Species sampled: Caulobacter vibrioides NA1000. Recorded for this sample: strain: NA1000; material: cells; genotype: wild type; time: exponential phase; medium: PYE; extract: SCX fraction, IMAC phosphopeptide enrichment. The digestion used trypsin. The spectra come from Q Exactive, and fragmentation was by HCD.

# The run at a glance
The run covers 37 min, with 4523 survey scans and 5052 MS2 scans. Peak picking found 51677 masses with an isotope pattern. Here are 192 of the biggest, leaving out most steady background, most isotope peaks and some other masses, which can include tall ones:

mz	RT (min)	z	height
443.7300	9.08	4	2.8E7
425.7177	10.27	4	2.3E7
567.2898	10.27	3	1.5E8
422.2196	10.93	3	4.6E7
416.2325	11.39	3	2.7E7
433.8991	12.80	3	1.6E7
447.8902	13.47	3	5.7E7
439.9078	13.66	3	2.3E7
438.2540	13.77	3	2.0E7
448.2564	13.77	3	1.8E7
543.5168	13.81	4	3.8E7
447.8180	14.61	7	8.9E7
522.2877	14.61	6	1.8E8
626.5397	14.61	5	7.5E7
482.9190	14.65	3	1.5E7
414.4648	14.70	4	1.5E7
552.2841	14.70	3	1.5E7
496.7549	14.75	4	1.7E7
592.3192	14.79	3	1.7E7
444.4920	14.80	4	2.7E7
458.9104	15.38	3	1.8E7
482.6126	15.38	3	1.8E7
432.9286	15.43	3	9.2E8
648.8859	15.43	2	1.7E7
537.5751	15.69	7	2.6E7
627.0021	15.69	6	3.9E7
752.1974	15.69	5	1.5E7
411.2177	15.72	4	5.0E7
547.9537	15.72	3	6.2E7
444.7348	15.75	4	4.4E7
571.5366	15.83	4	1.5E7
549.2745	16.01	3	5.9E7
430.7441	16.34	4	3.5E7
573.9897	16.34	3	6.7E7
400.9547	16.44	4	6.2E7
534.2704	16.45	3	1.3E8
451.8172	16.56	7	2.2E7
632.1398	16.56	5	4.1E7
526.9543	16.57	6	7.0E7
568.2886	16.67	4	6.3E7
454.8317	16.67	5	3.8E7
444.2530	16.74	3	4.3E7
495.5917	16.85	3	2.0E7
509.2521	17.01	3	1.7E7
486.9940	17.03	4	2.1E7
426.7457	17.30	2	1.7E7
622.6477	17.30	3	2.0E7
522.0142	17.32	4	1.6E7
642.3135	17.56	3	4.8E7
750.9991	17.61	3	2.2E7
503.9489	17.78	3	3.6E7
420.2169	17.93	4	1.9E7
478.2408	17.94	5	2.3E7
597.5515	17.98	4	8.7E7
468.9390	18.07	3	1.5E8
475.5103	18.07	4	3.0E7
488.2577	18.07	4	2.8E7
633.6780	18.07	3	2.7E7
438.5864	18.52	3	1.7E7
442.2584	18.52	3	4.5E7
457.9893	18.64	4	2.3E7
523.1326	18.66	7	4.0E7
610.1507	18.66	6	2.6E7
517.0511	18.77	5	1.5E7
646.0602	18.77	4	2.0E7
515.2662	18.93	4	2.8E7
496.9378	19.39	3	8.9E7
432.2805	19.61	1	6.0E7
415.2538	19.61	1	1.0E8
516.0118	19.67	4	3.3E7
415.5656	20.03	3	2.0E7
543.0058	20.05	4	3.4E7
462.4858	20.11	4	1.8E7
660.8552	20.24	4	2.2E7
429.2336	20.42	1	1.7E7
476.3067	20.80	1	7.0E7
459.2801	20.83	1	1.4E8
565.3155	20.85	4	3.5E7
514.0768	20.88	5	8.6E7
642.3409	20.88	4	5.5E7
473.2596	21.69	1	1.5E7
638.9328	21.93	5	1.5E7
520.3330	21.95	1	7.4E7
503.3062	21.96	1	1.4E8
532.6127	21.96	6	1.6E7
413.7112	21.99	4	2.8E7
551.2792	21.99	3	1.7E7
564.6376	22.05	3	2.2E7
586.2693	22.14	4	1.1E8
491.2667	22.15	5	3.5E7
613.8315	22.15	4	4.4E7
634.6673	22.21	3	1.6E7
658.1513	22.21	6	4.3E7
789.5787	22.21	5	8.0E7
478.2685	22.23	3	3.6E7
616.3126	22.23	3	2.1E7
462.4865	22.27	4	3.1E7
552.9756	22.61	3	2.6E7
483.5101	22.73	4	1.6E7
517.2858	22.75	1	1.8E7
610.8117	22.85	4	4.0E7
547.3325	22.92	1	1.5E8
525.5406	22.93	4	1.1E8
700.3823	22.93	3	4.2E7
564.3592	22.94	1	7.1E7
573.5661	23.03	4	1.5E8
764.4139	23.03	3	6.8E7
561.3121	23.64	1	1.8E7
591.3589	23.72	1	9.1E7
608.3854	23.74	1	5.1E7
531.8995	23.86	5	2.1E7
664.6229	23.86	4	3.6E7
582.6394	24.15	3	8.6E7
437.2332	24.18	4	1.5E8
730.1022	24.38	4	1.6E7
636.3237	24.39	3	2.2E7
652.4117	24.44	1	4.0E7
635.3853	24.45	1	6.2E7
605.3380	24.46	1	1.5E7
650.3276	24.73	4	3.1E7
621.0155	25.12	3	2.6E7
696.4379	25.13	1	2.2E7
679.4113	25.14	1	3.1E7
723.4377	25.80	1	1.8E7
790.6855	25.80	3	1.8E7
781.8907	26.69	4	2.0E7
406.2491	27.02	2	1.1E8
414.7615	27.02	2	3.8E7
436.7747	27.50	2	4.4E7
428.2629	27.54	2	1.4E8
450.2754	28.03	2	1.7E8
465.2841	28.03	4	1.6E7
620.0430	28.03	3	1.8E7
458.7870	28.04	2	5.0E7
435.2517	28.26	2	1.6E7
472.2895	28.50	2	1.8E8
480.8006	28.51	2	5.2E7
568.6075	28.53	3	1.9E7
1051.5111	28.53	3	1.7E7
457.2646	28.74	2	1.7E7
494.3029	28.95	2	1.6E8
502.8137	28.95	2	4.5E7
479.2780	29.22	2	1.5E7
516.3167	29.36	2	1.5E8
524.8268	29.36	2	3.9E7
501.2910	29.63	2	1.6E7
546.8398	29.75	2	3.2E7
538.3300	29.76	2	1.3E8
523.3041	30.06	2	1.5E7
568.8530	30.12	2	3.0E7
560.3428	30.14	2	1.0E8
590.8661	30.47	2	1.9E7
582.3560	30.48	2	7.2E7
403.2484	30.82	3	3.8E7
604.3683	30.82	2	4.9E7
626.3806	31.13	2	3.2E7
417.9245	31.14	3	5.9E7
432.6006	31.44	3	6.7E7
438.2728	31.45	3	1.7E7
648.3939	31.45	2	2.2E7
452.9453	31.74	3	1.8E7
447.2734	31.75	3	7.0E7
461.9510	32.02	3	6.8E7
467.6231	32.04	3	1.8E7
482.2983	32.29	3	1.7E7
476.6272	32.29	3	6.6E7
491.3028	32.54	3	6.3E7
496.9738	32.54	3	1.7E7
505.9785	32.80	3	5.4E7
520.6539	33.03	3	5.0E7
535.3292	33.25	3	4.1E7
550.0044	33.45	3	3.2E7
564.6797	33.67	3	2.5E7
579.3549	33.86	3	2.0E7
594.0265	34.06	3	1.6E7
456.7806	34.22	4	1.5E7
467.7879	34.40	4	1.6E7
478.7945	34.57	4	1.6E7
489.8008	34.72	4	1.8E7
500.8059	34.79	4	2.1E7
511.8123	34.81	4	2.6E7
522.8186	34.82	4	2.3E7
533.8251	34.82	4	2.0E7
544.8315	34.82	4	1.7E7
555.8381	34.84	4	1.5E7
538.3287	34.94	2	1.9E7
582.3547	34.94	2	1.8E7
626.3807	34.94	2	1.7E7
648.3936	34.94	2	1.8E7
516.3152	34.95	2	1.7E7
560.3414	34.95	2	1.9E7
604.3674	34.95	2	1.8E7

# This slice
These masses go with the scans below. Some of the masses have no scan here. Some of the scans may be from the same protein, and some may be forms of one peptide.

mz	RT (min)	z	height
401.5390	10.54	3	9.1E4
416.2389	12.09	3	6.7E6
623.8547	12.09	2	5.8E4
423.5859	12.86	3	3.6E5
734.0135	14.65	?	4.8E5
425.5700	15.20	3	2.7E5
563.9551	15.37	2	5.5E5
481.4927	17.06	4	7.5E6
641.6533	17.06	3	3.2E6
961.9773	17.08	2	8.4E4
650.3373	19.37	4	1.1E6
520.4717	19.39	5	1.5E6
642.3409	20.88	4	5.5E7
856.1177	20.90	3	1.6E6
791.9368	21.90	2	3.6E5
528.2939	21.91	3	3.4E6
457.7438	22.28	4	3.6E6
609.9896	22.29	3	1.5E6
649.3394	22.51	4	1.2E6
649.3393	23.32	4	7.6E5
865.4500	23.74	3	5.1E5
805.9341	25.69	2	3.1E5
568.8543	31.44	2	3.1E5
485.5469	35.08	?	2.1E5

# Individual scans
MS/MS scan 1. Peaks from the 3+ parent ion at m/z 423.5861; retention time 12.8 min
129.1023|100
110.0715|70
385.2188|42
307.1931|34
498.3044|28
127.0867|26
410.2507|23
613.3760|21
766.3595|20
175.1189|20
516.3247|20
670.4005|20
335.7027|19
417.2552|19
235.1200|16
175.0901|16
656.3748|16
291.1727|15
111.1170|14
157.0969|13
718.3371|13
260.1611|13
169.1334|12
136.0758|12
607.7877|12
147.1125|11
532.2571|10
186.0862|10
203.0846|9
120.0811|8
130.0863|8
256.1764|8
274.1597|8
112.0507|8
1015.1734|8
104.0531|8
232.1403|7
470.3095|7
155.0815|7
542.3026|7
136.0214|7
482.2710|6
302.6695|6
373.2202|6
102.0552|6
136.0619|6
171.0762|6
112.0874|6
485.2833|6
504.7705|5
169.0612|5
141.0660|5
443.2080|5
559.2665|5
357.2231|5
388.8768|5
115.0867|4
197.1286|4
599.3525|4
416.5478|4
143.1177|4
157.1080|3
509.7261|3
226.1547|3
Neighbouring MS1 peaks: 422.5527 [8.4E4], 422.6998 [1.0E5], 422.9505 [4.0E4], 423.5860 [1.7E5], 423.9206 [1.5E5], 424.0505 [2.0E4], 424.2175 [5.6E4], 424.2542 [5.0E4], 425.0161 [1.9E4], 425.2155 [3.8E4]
ID: RVEITGPVNRK
Confidence: 99%
Fragment matches:
147.1125 → y1
417.2552 → y3
516.3247 → y4
613.3760 → y5
307.1931 → y5^2
670.4005 → y6
335.7027 → y6^2
256.1764 → b2
385.2188 → b3
498.3044 → b4
599.3525 → b5
656.3748 → b6
129.1023 → y1-H2O
130.0863 → y1-NH3
120.0811 → b2-NH3^2
291.1727 → b5-H2O^2
357.2231 → a3
470.3095 → a4
102.0552 → immonium E
112.0874 → immonium R-NH3

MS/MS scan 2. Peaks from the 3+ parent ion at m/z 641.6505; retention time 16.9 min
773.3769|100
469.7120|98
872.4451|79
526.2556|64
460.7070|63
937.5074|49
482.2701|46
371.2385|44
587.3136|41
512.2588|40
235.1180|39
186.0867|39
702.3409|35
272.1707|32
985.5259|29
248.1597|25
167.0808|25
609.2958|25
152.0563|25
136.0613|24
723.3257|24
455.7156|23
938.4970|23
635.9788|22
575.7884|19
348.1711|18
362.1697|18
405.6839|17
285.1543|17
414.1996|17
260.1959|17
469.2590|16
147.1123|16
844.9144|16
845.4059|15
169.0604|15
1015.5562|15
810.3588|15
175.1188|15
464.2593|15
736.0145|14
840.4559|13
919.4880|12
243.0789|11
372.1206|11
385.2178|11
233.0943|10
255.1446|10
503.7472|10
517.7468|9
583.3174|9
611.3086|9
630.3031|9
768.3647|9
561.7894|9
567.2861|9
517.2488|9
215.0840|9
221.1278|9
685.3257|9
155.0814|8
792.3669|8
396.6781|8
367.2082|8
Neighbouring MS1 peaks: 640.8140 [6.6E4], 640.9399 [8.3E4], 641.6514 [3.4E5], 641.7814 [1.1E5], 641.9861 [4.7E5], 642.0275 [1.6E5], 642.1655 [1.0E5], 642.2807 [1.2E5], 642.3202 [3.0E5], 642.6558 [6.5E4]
ID: WRNEHSQIVADTDVPR
Confidence: 90%
Fragment matches:
175.1188 → y1
272.1707 → y2
371.2385 → y3
587.3136 → y5
702.3409 → y6
773.3769 → y7
872.4451 → y8
985.5259 → y9
723.3257 → b5
362.1697 → b5^2
810.3588 → b6
405.6839 → b6^2
469.7120 → b7^2
526.2556 → b8^2
575.7884 → b9^2
611.3086 → b10^2
255.1446 → y2-NH3
285.1543 → y5-H2O^2
396.6781 → b6-H2O^2
460.7070 → b7-H2O^2
517.2488 → b8-H2O^2
517.7468 → b8-NH3^2
635.9788 → precursor-NH3^3

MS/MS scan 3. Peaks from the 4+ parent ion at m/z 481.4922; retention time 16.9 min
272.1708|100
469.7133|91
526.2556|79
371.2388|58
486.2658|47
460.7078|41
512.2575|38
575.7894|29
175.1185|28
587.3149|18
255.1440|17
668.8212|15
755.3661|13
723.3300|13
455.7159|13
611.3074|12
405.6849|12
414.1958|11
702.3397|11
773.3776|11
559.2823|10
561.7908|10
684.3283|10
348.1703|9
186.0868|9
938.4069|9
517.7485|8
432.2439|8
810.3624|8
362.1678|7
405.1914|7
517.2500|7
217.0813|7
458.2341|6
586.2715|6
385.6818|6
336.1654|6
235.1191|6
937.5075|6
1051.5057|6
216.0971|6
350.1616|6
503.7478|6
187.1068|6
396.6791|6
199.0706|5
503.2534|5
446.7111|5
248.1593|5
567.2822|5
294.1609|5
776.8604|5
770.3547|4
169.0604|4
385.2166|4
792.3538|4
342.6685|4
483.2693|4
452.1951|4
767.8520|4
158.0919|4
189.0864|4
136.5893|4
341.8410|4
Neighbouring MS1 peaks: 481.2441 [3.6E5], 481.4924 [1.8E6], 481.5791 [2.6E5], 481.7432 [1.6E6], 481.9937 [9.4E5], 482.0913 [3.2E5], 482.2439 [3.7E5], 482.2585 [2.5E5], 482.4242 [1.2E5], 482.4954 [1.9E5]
Same neutral mass as scan 2, at another charge and at about the same time. Shared peaks include that scan's b9^2, b10^2, y1, y2, y3, y5, y6 and y7.
ID: WRNEHSQIVADTDVPR
Confidence: 99%
Fragment matches:
175.1185 → y1
272.1708 → y2
136.5893 → y2^2
371.2388 → y3
486.2658 → y4
587.3149 → y5
294.1609 → y5^2
702.3397 → y6
773.3776 → y7
586.2715 → b4
723.3300 → b5
362.1678 → b5^2
810.3624 → b6
405.6849 → b6^2
469.7133 → b7^2
1051.5057 → b8
526.2556 → b8^2
575.7894 → b9^2
611.3074 → b10^2
668.8212 → b11^2
776.8604 → b13^2
158.0919 → y1-NH3
255.1440 → y2-NH3
684.3283 → y6-H2O
342.6685 → y6-H2O^2
755.3661 → y7-H2O
792.3538 → b6-H2O
396.6791 → b6-H2O^2
460.7078 → b7-H2O^2
517.2500 → b8-H2O^2
567.2822 → b9-NH3^2
767.8520 → b13-H2O^2
189.0864 → int. DT-CO
199.0706 → int. DT-H2O
216.0971 → int. SQ
217.0813 → int. DT
517.7485 → b8-H2O^2 isotope

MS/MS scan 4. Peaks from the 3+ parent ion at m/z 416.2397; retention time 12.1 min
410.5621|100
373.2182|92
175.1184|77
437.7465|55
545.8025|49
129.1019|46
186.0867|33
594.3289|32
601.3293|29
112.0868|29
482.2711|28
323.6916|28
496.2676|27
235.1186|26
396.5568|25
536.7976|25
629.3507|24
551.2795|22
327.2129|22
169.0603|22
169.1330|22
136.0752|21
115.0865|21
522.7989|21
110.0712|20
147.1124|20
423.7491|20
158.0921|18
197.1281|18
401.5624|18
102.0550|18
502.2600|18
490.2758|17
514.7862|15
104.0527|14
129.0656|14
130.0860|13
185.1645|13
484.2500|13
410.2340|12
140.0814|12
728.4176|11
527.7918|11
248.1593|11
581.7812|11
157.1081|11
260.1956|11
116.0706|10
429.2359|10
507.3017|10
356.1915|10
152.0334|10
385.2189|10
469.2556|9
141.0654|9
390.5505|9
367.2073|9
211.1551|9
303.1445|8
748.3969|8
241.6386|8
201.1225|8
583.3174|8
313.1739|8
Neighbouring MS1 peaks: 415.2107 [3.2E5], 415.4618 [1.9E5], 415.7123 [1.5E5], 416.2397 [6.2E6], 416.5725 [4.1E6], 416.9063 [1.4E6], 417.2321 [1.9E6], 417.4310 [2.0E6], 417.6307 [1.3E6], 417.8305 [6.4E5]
ID: RVAYRVEPTR
Confidence: 99%
Fragment matches:
175.1184 → y1
373.2182 → y3
502.2600 → y4
601.3293 → y5
496.2676 → y8^2
545.8025 → y9^2
327.2129 → b3
490.2758 → b4
323.6916 → b5^2
437.7465 → b7^2
536.7976 → b9^2
157.1081 → y1-H2O
158.0921 → y1-NH3
356.1915 → y3-NH3
484.2500 → y4-H2O
583.3174 → y5-H2O
629.3507 → b5-NH3
728.4176 → b6-NH3
429.2359 → b7-NH3^2
527.7918 → b9-H2O^2
410.2340 → precursor-H2O^3
410.5621 → precursor-NH3^3
367.2073 → int. RVE-H2O
385.2189 → int. RVE
482.2711 → int. RVEP
102.0550 → immonium E
112.0868 → immonium R-NH3
136.0752 → immonium Y

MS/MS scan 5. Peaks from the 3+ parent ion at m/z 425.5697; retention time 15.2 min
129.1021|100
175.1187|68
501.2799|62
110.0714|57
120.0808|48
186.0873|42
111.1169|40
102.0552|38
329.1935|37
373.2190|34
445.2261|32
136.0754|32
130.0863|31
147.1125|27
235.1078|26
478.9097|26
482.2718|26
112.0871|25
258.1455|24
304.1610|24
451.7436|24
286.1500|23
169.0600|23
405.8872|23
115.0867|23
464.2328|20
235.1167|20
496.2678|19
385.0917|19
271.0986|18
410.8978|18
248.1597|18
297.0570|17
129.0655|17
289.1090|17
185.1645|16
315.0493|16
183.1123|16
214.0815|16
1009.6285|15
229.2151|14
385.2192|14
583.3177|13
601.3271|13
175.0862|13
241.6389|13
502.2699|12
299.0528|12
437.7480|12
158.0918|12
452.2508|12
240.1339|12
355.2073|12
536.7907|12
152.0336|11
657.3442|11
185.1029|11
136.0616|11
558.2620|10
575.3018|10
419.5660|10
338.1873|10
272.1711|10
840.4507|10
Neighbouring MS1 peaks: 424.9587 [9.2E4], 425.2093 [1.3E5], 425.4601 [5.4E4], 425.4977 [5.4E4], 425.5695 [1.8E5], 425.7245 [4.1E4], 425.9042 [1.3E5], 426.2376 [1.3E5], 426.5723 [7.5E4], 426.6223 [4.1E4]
Relative to scan 4, this peptide measures about 27.99 Da heavier. Recurring here: scan 4's y1, y3, y5 and y8^2. Moved by the same mass, divided by the ion's charge: that scan's b3 to 355.2073, b7^2 to 451.7436.
ID: (+27.99)-RVAYRVEPTR
Confidence: 85%
Fragment matches:
175.1187 → y1
373.2190 → y3
601.3271 → y5
496.2678 → y8^2
185.1029 → b1
355.2073 → b3
451.7436 → b7^2
158.0918 → y1-NH3
583.3177 → y5-H2O
536.7907 → y9-H2O^2
657.3442 → b5-NH3
419.5660 → precursor-H2O^3
385.2192 → int. RVE
482.2718 → int. RVEP
102.0552 → immonium E
112.0871 → immonium R-NH3
136.0754 → immonium Y

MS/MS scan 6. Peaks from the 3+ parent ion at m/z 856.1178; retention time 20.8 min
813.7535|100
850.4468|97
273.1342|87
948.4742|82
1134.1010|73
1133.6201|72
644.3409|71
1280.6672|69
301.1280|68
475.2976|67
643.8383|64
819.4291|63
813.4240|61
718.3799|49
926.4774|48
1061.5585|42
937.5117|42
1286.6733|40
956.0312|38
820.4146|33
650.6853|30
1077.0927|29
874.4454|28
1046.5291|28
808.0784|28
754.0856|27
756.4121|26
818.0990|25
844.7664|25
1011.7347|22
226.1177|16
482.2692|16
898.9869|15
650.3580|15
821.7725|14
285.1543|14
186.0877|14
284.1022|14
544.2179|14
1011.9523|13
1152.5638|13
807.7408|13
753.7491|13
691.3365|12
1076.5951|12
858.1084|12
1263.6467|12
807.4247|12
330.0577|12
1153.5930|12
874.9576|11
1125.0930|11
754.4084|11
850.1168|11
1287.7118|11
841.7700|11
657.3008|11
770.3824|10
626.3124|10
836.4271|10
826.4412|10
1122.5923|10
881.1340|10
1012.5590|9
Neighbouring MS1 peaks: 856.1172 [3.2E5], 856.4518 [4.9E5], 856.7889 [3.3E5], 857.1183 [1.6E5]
ID: NWNELIRPEKPQIETGADATRK
Confidence: 99%
Fragment matches:
475.2976 → y4
718.3799 → y7
819.4291 → y8
948.4742 → y9
1061.5585 → y10
1286.6733 → y12
643.8383 → y12^2
898.9869 → y16^2
1076.5951 → y19^2
1133.6201 → y20^2
818.0990 → y21^3
301.1280 → b2
544.2179 → b4
657.3008 → b5
770.3824 → b6
926.4774 → b7
1152.5638 → b9
1280.6672 → b10
874.4454 → b14^2
1046.5291 → b18^2
644.3409 → y6-NH3
1125.0930 → y20-NH3^2
284.1022 → b2-NH3
1263.6467 → b10-NH3
273.1342 → a2
850.1168 → precursor-H2O^3
850.4468 → precursor-NH3^3
226.1177 → int. PQ
626.3124 → int. PQIETG
1077.0927 → y19^2 isotope

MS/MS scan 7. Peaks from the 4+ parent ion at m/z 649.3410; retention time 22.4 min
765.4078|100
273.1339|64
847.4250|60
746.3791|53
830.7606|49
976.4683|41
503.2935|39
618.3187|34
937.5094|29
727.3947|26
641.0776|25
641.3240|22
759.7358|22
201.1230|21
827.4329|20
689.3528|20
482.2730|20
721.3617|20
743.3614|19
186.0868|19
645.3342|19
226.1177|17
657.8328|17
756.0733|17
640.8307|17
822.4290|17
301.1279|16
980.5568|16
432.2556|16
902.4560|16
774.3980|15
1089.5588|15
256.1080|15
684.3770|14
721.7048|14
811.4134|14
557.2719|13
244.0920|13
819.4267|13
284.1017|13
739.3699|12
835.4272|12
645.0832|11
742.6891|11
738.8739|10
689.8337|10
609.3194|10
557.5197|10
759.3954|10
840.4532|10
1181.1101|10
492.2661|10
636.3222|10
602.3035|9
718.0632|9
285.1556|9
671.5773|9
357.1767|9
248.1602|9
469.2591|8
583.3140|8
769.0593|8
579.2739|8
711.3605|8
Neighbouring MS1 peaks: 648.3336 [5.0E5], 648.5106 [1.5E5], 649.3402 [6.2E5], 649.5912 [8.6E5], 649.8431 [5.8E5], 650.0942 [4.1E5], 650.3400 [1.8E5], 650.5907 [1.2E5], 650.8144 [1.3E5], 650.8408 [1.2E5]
Against scan 6, the neutral mass is about 28.00 Da heavier. The peaks in common include that scan's b2. Shifted by that mass: scan 6's y4 to 503.2935, y7 to 746.3791, y8 to 847.4250, y9 to 976.4683, y10 to 1089.5588.
ID: NWNELIRPEKPQIETGADAT(+27.99)RK
Confidence: 75%
Lower-ranked matches: NWNELIRPEKPQIETGADATRK(+27.99), probability 15%
Fragment matches (first sequence):
432.2556 → y3
503.2935 → y4
618.3187 → y5
689.3528 → y6
746.3791 → y7
847.4250 → y8
976.4683 → y9
1089.5588 → y10
609.3194 → y11^2
657.8328 → y12^2
684.3770 → y18^3
727.3947 → y19^3
765.4078 → y20^3
827.4329 → y21^3
301.1279 → b2
640.8307 → b10^2
583.3140 → b14^3
721.7048 → b19^3
284.1017 → b2-NH3
273.1339 → a2
645.0832 → precursor-NH3^4
226.1177 → int. PQ
244.0920 → int. NE
357.1767 → int. NEL
645.3342 → precursor-NH3^4 isotope

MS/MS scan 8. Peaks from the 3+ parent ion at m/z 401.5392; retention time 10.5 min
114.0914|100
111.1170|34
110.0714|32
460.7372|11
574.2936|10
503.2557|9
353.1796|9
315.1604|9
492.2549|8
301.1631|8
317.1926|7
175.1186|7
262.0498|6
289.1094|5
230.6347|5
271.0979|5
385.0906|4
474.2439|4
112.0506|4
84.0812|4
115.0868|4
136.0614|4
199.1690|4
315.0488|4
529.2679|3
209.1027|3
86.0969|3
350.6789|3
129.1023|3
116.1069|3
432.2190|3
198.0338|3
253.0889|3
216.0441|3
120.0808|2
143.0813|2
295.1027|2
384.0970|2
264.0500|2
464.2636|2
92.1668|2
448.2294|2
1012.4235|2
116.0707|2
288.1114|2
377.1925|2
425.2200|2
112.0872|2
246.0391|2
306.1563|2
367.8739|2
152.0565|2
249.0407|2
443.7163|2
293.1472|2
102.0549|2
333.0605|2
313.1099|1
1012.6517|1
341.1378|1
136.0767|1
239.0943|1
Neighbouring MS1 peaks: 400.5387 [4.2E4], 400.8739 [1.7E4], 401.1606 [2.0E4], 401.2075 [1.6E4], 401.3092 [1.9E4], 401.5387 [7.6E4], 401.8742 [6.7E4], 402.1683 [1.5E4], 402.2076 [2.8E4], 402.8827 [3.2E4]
ID: RSFTHAADAAR
Confidence: 99%
Fragment matches:
175.1186 → y1
317.1926 → y3
432.2190 → y4
503.2557 → y5
574.2936 → y6
492.2549 → b4
315.1604 → b5^2
350.6789 → b6^2
474.2439 → b4-H2O
306.1563 → b5-H2O^2
377.1925 → b7-H2O^2
464.2636 → a4
110.0714 → immonium H
112.0872 → immonium R-NH3
120.0808 → immonium F

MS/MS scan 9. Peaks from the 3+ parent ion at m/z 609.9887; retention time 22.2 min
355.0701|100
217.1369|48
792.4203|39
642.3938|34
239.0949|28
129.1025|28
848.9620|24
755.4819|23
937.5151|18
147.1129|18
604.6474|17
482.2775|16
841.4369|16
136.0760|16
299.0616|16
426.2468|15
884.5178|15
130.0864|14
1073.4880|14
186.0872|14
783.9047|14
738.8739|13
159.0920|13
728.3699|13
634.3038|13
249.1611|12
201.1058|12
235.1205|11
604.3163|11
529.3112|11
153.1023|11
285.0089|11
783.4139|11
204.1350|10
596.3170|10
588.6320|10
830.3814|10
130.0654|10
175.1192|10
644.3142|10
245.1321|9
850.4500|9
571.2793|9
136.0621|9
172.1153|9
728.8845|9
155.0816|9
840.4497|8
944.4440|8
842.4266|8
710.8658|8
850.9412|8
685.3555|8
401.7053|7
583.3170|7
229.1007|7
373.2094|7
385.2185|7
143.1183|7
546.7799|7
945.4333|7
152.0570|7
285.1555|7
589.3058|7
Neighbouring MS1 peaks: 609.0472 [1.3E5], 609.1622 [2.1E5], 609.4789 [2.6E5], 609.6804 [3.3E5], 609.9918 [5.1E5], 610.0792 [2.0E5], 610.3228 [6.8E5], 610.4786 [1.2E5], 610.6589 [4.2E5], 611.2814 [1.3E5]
ID: MIERNWNELIRPEK
Confidence: 99%
Fragment matches:
147.1129 → y1
373.2094 → y3
529.3112 → y4
642.3938 → y5
755.4819 → y6
884.5178 → y7
792.4203 → y12^2
848.9620 → y13^2
245.1321 → b2
644.3142 → b5
944.4440 → b7
1073.4880 → b8
841.4369 → b13^2
129.1025 → y1-H2O
130.0864 → y1-NH3
783.4139 → y12-H2O^2
783.9047 → y12-NH3^2
840.4497 → y13-NH3^2
217.1369 → a2
604.3163 → precursor-NH3^3
159.0920 → immonium W
604.6474 → precursor-NH3^3 isotope

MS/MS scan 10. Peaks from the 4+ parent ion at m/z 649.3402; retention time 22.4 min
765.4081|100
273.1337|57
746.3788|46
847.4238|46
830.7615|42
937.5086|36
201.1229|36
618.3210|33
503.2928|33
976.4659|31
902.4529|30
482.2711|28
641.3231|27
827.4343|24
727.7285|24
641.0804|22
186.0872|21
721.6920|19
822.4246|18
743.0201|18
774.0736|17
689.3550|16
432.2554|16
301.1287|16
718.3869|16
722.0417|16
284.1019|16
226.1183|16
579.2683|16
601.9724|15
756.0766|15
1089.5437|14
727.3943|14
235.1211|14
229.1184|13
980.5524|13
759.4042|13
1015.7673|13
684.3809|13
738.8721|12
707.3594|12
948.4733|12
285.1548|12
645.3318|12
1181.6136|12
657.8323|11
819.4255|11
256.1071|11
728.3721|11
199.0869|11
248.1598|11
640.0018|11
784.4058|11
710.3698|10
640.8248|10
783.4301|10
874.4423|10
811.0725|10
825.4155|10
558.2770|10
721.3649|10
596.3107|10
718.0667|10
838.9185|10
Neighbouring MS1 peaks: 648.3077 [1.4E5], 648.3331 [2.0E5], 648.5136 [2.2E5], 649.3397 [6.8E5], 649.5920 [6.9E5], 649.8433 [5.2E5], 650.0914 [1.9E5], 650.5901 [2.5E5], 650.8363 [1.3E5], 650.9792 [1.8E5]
Against scan 6, the neutral mass is about 28.00 Da heavier. Shared peaks include scan 6's b2. Moved by the same mass: scan 6's y4 to 503.2928, y7 to 746.3788, y8 to 847.4238, y9 to 976.4659, y10 to 1089.5437.
ID: NWNELIRPEKPQIETGADAT(+27.99)RK
Confidence: 75%
Lower-ranked matches: NWNELIRPEKPQIETGADATRK(+27.99), probability 10%
Fragment matches (first sequence):
432.2554 → y3
503.2928 → y4
618.3210 → y5
689.3550 → y6
746.3788 → y7
847.4238 → y8
976.4659 → y9
1089.5437 → y10
657.8323 → y12^2
684.3809 → y18^3
727.3943 → y19^3
765.4081 → y20^3
827.4343 → y21^3
301.1287 → b2
721.6920 → b19^3
728.3721 → y7-H2O
284.1019 → b2-NH3
273.1337 → a2
226.1183 → int. PQ
727.7285 → y19^3 isotope

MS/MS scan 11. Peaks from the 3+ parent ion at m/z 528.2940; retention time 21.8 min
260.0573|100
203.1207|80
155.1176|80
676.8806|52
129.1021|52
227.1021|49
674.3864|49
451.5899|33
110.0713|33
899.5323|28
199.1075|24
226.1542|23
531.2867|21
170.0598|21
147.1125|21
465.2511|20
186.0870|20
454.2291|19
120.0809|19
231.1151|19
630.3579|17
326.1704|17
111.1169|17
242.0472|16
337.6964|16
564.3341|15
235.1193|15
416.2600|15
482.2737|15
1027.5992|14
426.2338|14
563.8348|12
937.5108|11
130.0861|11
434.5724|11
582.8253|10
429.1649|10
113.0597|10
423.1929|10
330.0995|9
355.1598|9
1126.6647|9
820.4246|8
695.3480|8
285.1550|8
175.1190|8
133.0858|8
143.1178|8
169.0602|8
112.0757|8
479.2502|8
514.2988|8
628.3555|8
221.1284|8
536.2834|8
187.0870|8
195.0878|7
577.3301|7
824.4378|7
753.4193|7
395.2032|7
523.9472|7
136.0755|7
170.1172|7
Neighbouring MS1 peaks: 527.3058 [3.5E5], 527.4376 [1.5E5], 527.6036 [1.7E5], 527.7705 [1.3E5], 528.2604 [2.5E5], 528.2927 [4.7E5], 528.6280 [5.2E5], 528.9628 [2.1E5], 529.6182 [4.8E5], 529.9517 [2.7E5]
ID: VMPEVGAPKPPSFVK
Confidence: 99%
Fragment matches:
147.1125 → y1
577.3301 → y5
674.3864 → y6
337.6964 → y6^2
899.5323 → y8
1027.5992 → y10
514.2988 → y10^2
1126.6647 → y11
563.8348 → y11^2
628.3555 → y12^2
676.8806 → y13^2
451.5899 → y13^3
231.1151 → b2
129.1021 → y1-H2O
130.0861 → y1-NH3
203.1207 → a2
326.1704 → int. PEV
454.2291 → int. PEVGA
120.0809 → immonium F
564.3341 → y11^2 isotope

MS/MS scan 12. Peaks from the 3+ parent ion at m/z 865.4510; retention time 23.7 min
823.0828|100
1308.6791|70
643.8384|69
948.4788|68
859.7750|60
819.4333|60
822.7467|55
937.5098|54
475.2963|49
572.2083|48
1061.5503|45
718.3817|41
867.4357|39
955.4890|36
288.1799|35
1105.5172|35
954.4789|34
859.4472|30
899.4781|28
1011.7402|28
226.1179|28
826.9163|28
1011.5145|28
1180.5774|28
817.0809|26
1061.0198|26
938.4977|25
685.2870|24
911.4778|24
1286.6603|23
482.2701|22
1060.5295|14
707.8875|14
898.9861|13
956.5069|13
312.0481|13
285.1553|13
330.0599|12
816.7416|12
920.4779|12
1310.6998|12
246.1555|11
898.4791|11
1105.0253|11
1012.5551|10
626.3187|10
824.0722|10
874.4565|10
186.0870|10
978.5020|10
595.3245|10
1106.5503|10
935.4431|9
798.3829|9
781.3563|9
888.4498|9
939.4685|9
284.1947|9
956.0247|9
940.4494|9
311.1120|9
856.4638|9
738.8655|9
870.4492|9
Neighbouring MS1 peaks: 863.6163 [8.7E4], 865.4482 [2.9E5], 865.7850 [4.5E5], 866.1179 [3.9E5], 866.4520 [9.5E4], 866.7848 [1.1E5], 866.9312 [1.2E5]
Against scan 6, the neutral mass is about 28.00 Da heavier. Shared peaks include that scan's y4, y7, y8, y9, y10, y12, y12^2 and y16^2. Shifted by that mass: scan 6's b4 to 572.2083, b5 to 685.2870, b6 to 798.3829, b7 to 954.4789, b9 to 1180.5774.
ID: (+27.99)-NWNELIRPEKPQIETGADATRK
Confidence: 80%
Fragment matches:
475.2963 → y4
718.3817 → y7
819.4333 → y8
948.4788 → y9
1061.5503 → y10
1286.6603 → y12
643.8384 → y12^2
707.8875 → y13^2
898.9861 → y16^2
572.2083 → b4
685.2870 → b5
798.3829 → b6
954.4789 → b7
1180.5774 → b9
1308.6791 → b10
888.4498 → b14^2
1060.5295 → b18^2
311.1120 → b2-H2O
781.3563 → b6-NH3
859.4472 → precursor-H2O^3
859.7750 → precursor-NH3^3
226.1179 → int. PQ
626.3187 → int. PQIETG
955.4890 → b7 isotope

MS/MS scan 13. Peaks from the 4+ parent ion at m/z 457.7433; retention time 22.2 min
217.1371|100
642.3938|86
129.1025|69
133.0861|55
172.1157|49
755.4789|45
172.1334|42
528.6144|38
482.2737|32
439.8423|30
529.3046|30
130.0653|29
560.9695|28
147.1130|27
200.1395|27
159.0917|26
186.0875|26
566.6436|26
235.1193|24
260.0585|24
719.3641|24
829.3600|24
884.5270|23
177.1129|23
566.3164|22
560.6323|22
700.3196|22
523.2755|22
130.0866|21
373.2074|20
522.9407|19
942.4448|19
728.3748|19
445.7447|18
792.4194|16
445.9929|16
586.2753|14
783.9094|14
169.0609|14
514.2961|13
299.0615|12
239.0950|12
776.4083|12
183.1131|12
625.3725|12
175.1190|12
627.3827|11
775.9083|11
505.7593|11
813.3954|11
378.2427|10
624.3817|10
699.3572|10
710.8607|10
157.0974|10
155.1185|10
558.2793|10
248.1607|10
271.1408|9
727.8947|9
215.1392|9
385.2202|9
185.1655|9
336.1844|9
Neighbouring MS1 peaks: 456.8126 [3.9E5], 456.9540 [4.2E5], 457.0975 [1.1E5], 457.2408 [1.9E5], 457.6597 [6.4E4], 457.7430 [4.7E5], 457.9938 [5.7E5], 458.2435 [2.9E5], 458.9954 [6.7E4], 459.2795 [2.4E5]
Same neutral mass as scan 9, at another charge and at about the same time. Recurring here: scan 9's y1, y3, y4, y5, y6, y7 and y12^2.
ID: MIERNWNELIRPEK
Confidence: 99%
Fragment matches:
147.1130 → y1
373.2074 → y3
529.3046 → y4
642.3938 → y5
755.4789 → y6
378.2427 → y6^2
884.5270 → y7
727.8947 → y11^2
792.4194 → y12^2
528.6144 → y12^3
566.3164 → y13^3
728.3748 → b11^2
129.1025 → y1-H2O
130.0866 → y1-NH3
624.3817 → y5-H2O
625.3725 → y5-NH3
783.9094 → y12-NH3^2
217.1371 → a2
586.2753 → int. ERNW
159.0917 → immonium W

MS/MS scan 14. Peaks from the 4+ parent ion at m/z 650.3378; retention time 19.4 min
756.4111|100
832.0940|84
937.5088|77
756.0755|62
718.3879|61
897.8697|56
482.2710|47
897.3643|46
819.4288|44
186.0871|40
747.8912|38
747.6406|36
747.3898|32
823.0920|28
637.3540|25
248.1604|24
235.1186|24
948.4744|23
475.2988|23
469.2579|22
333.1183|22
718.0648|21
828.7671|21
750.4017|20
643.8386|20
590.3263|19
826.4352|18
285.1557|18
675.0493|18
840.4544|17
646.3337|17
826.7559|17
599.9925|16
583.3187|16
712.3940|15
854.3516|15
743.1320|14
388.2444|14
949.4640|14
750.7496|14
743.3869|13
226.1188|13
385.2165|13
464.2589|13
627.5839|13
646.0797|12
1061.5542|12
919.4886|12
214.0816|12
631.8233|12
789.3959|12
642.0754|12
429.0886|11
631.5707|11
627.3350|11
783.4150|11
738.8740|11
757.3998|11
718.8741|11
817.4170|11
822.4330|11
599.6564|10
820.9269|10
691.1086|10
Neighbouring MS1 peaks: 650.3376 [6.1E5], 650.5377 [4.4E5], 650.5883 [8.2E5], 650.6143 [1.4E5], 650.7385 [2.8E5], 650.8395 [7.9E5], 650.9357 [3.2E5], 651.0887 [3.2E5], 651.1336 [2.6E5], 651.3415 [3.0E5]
Relative to scan 6, this peptide measures about 31.99 Da heavier. Shared peaks include that scan's y4, y7, y8, y9, y10 and y12^2. Moved by the same mass, divided by the ion's charge: scan 6's b2 to 333.1183, y21^3 to 828.7671.
ID: NW(+31.99)NELIRPEKPQIETGADATRK
Confidence: 85%
Fragment matches:
475.2988 → y4
590.3263 → y5
718.3879 → y7
819.4288 → y8
948.4744 → y9
1061.5542 → y10
643.8386 → y12^2
820.9269 → y15^2
599.6564 → y16^3
637.3540 → y17^3
675.0493 → y18^3
718.0648 → y19^3
756.0755 → y20^3
828.7671 → y21^3
333.1183 → b2
817.4170 → b13-NH3^2
646.0797 → precursor-NH3^4
599.9925 → y16^3 isotope
646.3337 → precursor-NH3^4 isotope
756.4111 → y20^3 isotope

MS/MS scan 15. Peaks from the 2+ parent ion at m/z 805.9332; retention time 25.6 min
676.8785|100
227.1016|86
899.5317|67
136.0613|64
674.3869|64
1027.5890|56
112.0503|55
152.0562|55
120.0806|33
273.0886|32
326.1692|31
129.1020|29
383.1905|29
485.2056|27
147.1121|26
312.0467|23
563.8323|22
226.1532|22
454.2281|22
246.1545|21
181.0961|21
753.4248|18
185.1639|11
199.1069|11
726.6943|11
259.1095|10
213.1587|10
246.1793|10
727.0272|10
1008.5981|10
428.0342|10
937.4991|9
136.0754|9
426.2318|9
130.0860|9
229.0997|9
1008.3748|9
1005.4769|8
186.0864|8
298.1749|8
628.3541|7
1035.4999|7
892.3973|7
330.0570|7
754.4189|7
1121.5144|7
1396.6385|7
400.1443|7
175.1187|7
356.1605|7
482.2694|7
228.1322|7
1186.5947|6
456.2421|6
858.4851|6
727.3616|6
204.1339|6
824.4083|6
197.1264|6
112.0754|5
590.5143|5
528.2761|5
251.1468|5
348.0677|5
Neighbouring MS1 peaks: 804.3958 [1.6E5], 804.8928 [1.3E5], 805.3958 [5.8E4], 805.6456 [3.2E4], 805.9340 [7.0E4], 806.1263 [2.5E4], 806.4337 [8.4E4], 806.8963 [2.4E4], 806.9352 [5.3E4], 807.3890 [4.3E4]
Against scan 11, this peptide measures about 27.99 Da heavier. Recurring here: that scan's y1, y6, y8, y10, y11^2, y12^2 and y13^2. Moved by the same mass: that scan's b2 to 259.1095.
ID: (+27.99)-VMPEVGAPKPPSFVK
Confidence: 85%
Fragment matches:
147.1121 → y1
246.1793 → y2
674.3869 → y6
899.5317 → y8
1027.5890 → y10
563.8323 → y11^2
628.3541 → y12^2
676.8785 → y13^2
259.1095 → b2
356.1605 → b3
485.2056 → b4
129.1020 → y1-H2O
130.0860 → y1-NH3
228.1322 → int. VGA
326.1692 → int. PEV
383.1905 → int. PEVG
454.2281 → int. PEVGA
528.2761 → int. PPSFV
120.0806 → immonium F

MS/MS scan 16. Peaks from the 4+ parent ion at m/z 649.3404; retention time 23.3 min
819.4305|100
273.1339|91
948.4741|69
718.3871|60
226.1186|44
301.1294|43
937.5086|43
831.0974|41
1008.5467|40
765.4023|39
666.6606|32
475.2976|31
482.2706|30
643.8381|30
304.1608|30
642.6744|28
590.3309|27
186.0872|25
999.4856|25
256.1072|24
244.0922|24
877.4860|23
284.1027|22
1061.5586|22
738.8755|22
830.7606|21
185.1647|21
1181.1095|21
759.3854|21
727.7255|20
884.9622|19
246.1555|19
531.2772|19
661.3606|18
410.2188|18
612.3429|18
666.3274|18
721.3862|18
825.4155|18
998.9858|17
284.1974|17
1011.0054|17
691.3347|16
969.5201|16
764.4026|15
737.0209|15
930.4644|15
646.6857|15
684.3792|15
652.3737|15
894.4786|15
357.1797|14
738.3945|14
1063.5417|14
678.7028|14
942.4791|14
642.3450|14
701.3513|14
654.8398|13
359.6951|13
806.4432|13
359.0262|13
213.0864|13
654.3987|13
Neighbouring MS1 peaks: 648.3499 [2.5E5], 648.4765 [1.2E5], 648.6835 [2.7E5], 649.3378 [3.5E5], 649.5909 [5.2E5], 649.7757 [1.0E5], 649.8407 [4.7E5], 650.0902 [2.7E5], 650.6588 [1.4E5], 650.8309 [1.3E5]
Compared with scan 6, this peptide measures about 28.00 Da heavier. Shared peaks include that scan's b2, y4, y7, y8, y9, y10 and y12^2.
ID: NWNELIRPEK(+27.99)PQIETGADATRK
Confidence: 80%
Fragment matches:
475.2976 → y4
590.3309 → y5
661.3606 → y6
718.3871 → y7
359.6951 → y7^2
819.4305 → y8
410.2188 → y8^2
948.4741 → y9
1061.5586 → y10
531.2772 → y10^2
643.8381 → y12^2
969.5201 → y17^2
646.6857 → y17^3
684.3792 → y18^3
765.4023 → y20^3
301.1294 → b2
654.8398 → b10^2
701.3513 → y7-NH3
930.4644 → y9-H2O
284.1027 → b2-NH3
273.1339 → a2
226.1186 → int. PQ
244.0922 → int. NE
721.3862 → int. PEK(+27.99)PQI

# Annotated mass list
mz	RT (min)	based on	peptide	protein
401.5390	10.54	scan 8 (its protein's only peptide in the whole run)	RSFTHAADAAR	DUF883 domain-containing protein (A0A0H3CC69) (rests on one peptide)
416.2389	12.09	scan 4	RVAYRVEPTR	rpoA
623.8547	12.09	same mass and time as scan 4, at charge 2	RVAYRVEPTR	rpoA
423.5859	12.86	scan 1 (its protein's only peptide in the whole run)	RVEITGPVNRK	Malate synthase (A0A0H3C7J5) (rests on one peptide)
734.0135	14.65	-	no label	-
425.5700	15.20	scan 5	(+27.99)-RVAYRVEPTR	rpoA
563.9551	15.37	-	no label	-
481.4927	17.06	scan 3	WRNEHSQIVADTDVPR	Metal-dependent hydrolase (A0A0H3C7L1)
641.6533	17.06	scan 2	WRNEHSQIVADTDVPR	Metal-dependent hydrolase (A0A0H3C7L1)
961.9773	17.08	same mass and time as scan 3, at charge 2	WRNEHSQIVADTDVPR	Metal-dependent hydrolase (A0A0H3C7L1)
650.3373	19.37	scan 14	NW(+31.99)NELIRPEKPQIETGADATRK	rpoA
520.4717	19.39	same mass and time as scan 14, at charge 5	NW(+31.99)NELIRPEKPQIETGADATRK	rpoA
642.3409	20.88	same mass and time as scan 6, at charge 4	NWNELIRPEKPQIETGADATRK	rpoA
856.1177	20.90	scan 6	NWNELIRPEKPQIETGADATRK	rpoA
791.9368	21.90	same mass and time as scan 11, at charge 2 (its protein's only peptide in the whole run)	VMPEVGAPKPPSFVK	M16 family peptidase (A0A0H3CB39) (rests on one peptide)
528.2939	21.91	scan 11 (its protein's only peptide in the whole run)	VMPEVGAPKPPSFVK	M16 family peptidase (A0A0H3CB39) (rests on one peptide)
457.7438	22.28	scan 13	MIERNWNELIRPEK	rpoA
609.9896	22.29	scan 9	MIERNWNELIRPEK	rpoA
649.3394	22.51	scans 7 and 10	NWNELIRPEKPQIETGADAT(+27.99)RK (site uncertain)	rpoA
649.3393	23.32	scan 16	NWNELIRPEK(+27.99)PQIETGADATRK (uncertain)	rpoA, if the peptide is right
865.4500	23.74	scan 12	(+27.99)-NWNELIRPEKPQIETGADATRK (uncertain)	rpoA, if the peptide is right
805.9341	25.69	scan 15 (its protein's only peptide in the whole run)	(+27.99)-VMPEVGAPKPPSFVK	M16 family peptidase (A0A0H3CB39) (rests on one peptide)
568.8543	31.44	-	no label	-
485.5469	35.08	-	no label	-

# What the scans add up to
- Scans 4, 5, 6, 7, 9, 10, 13 and 14: 3 peptides of DNA-directed RNA polymerase subunit alpha (rpoA, B8H4F8). These scans cover residues 1-26 and 181-190 of its 338 residues. Scans 12 and 16 may belong here too.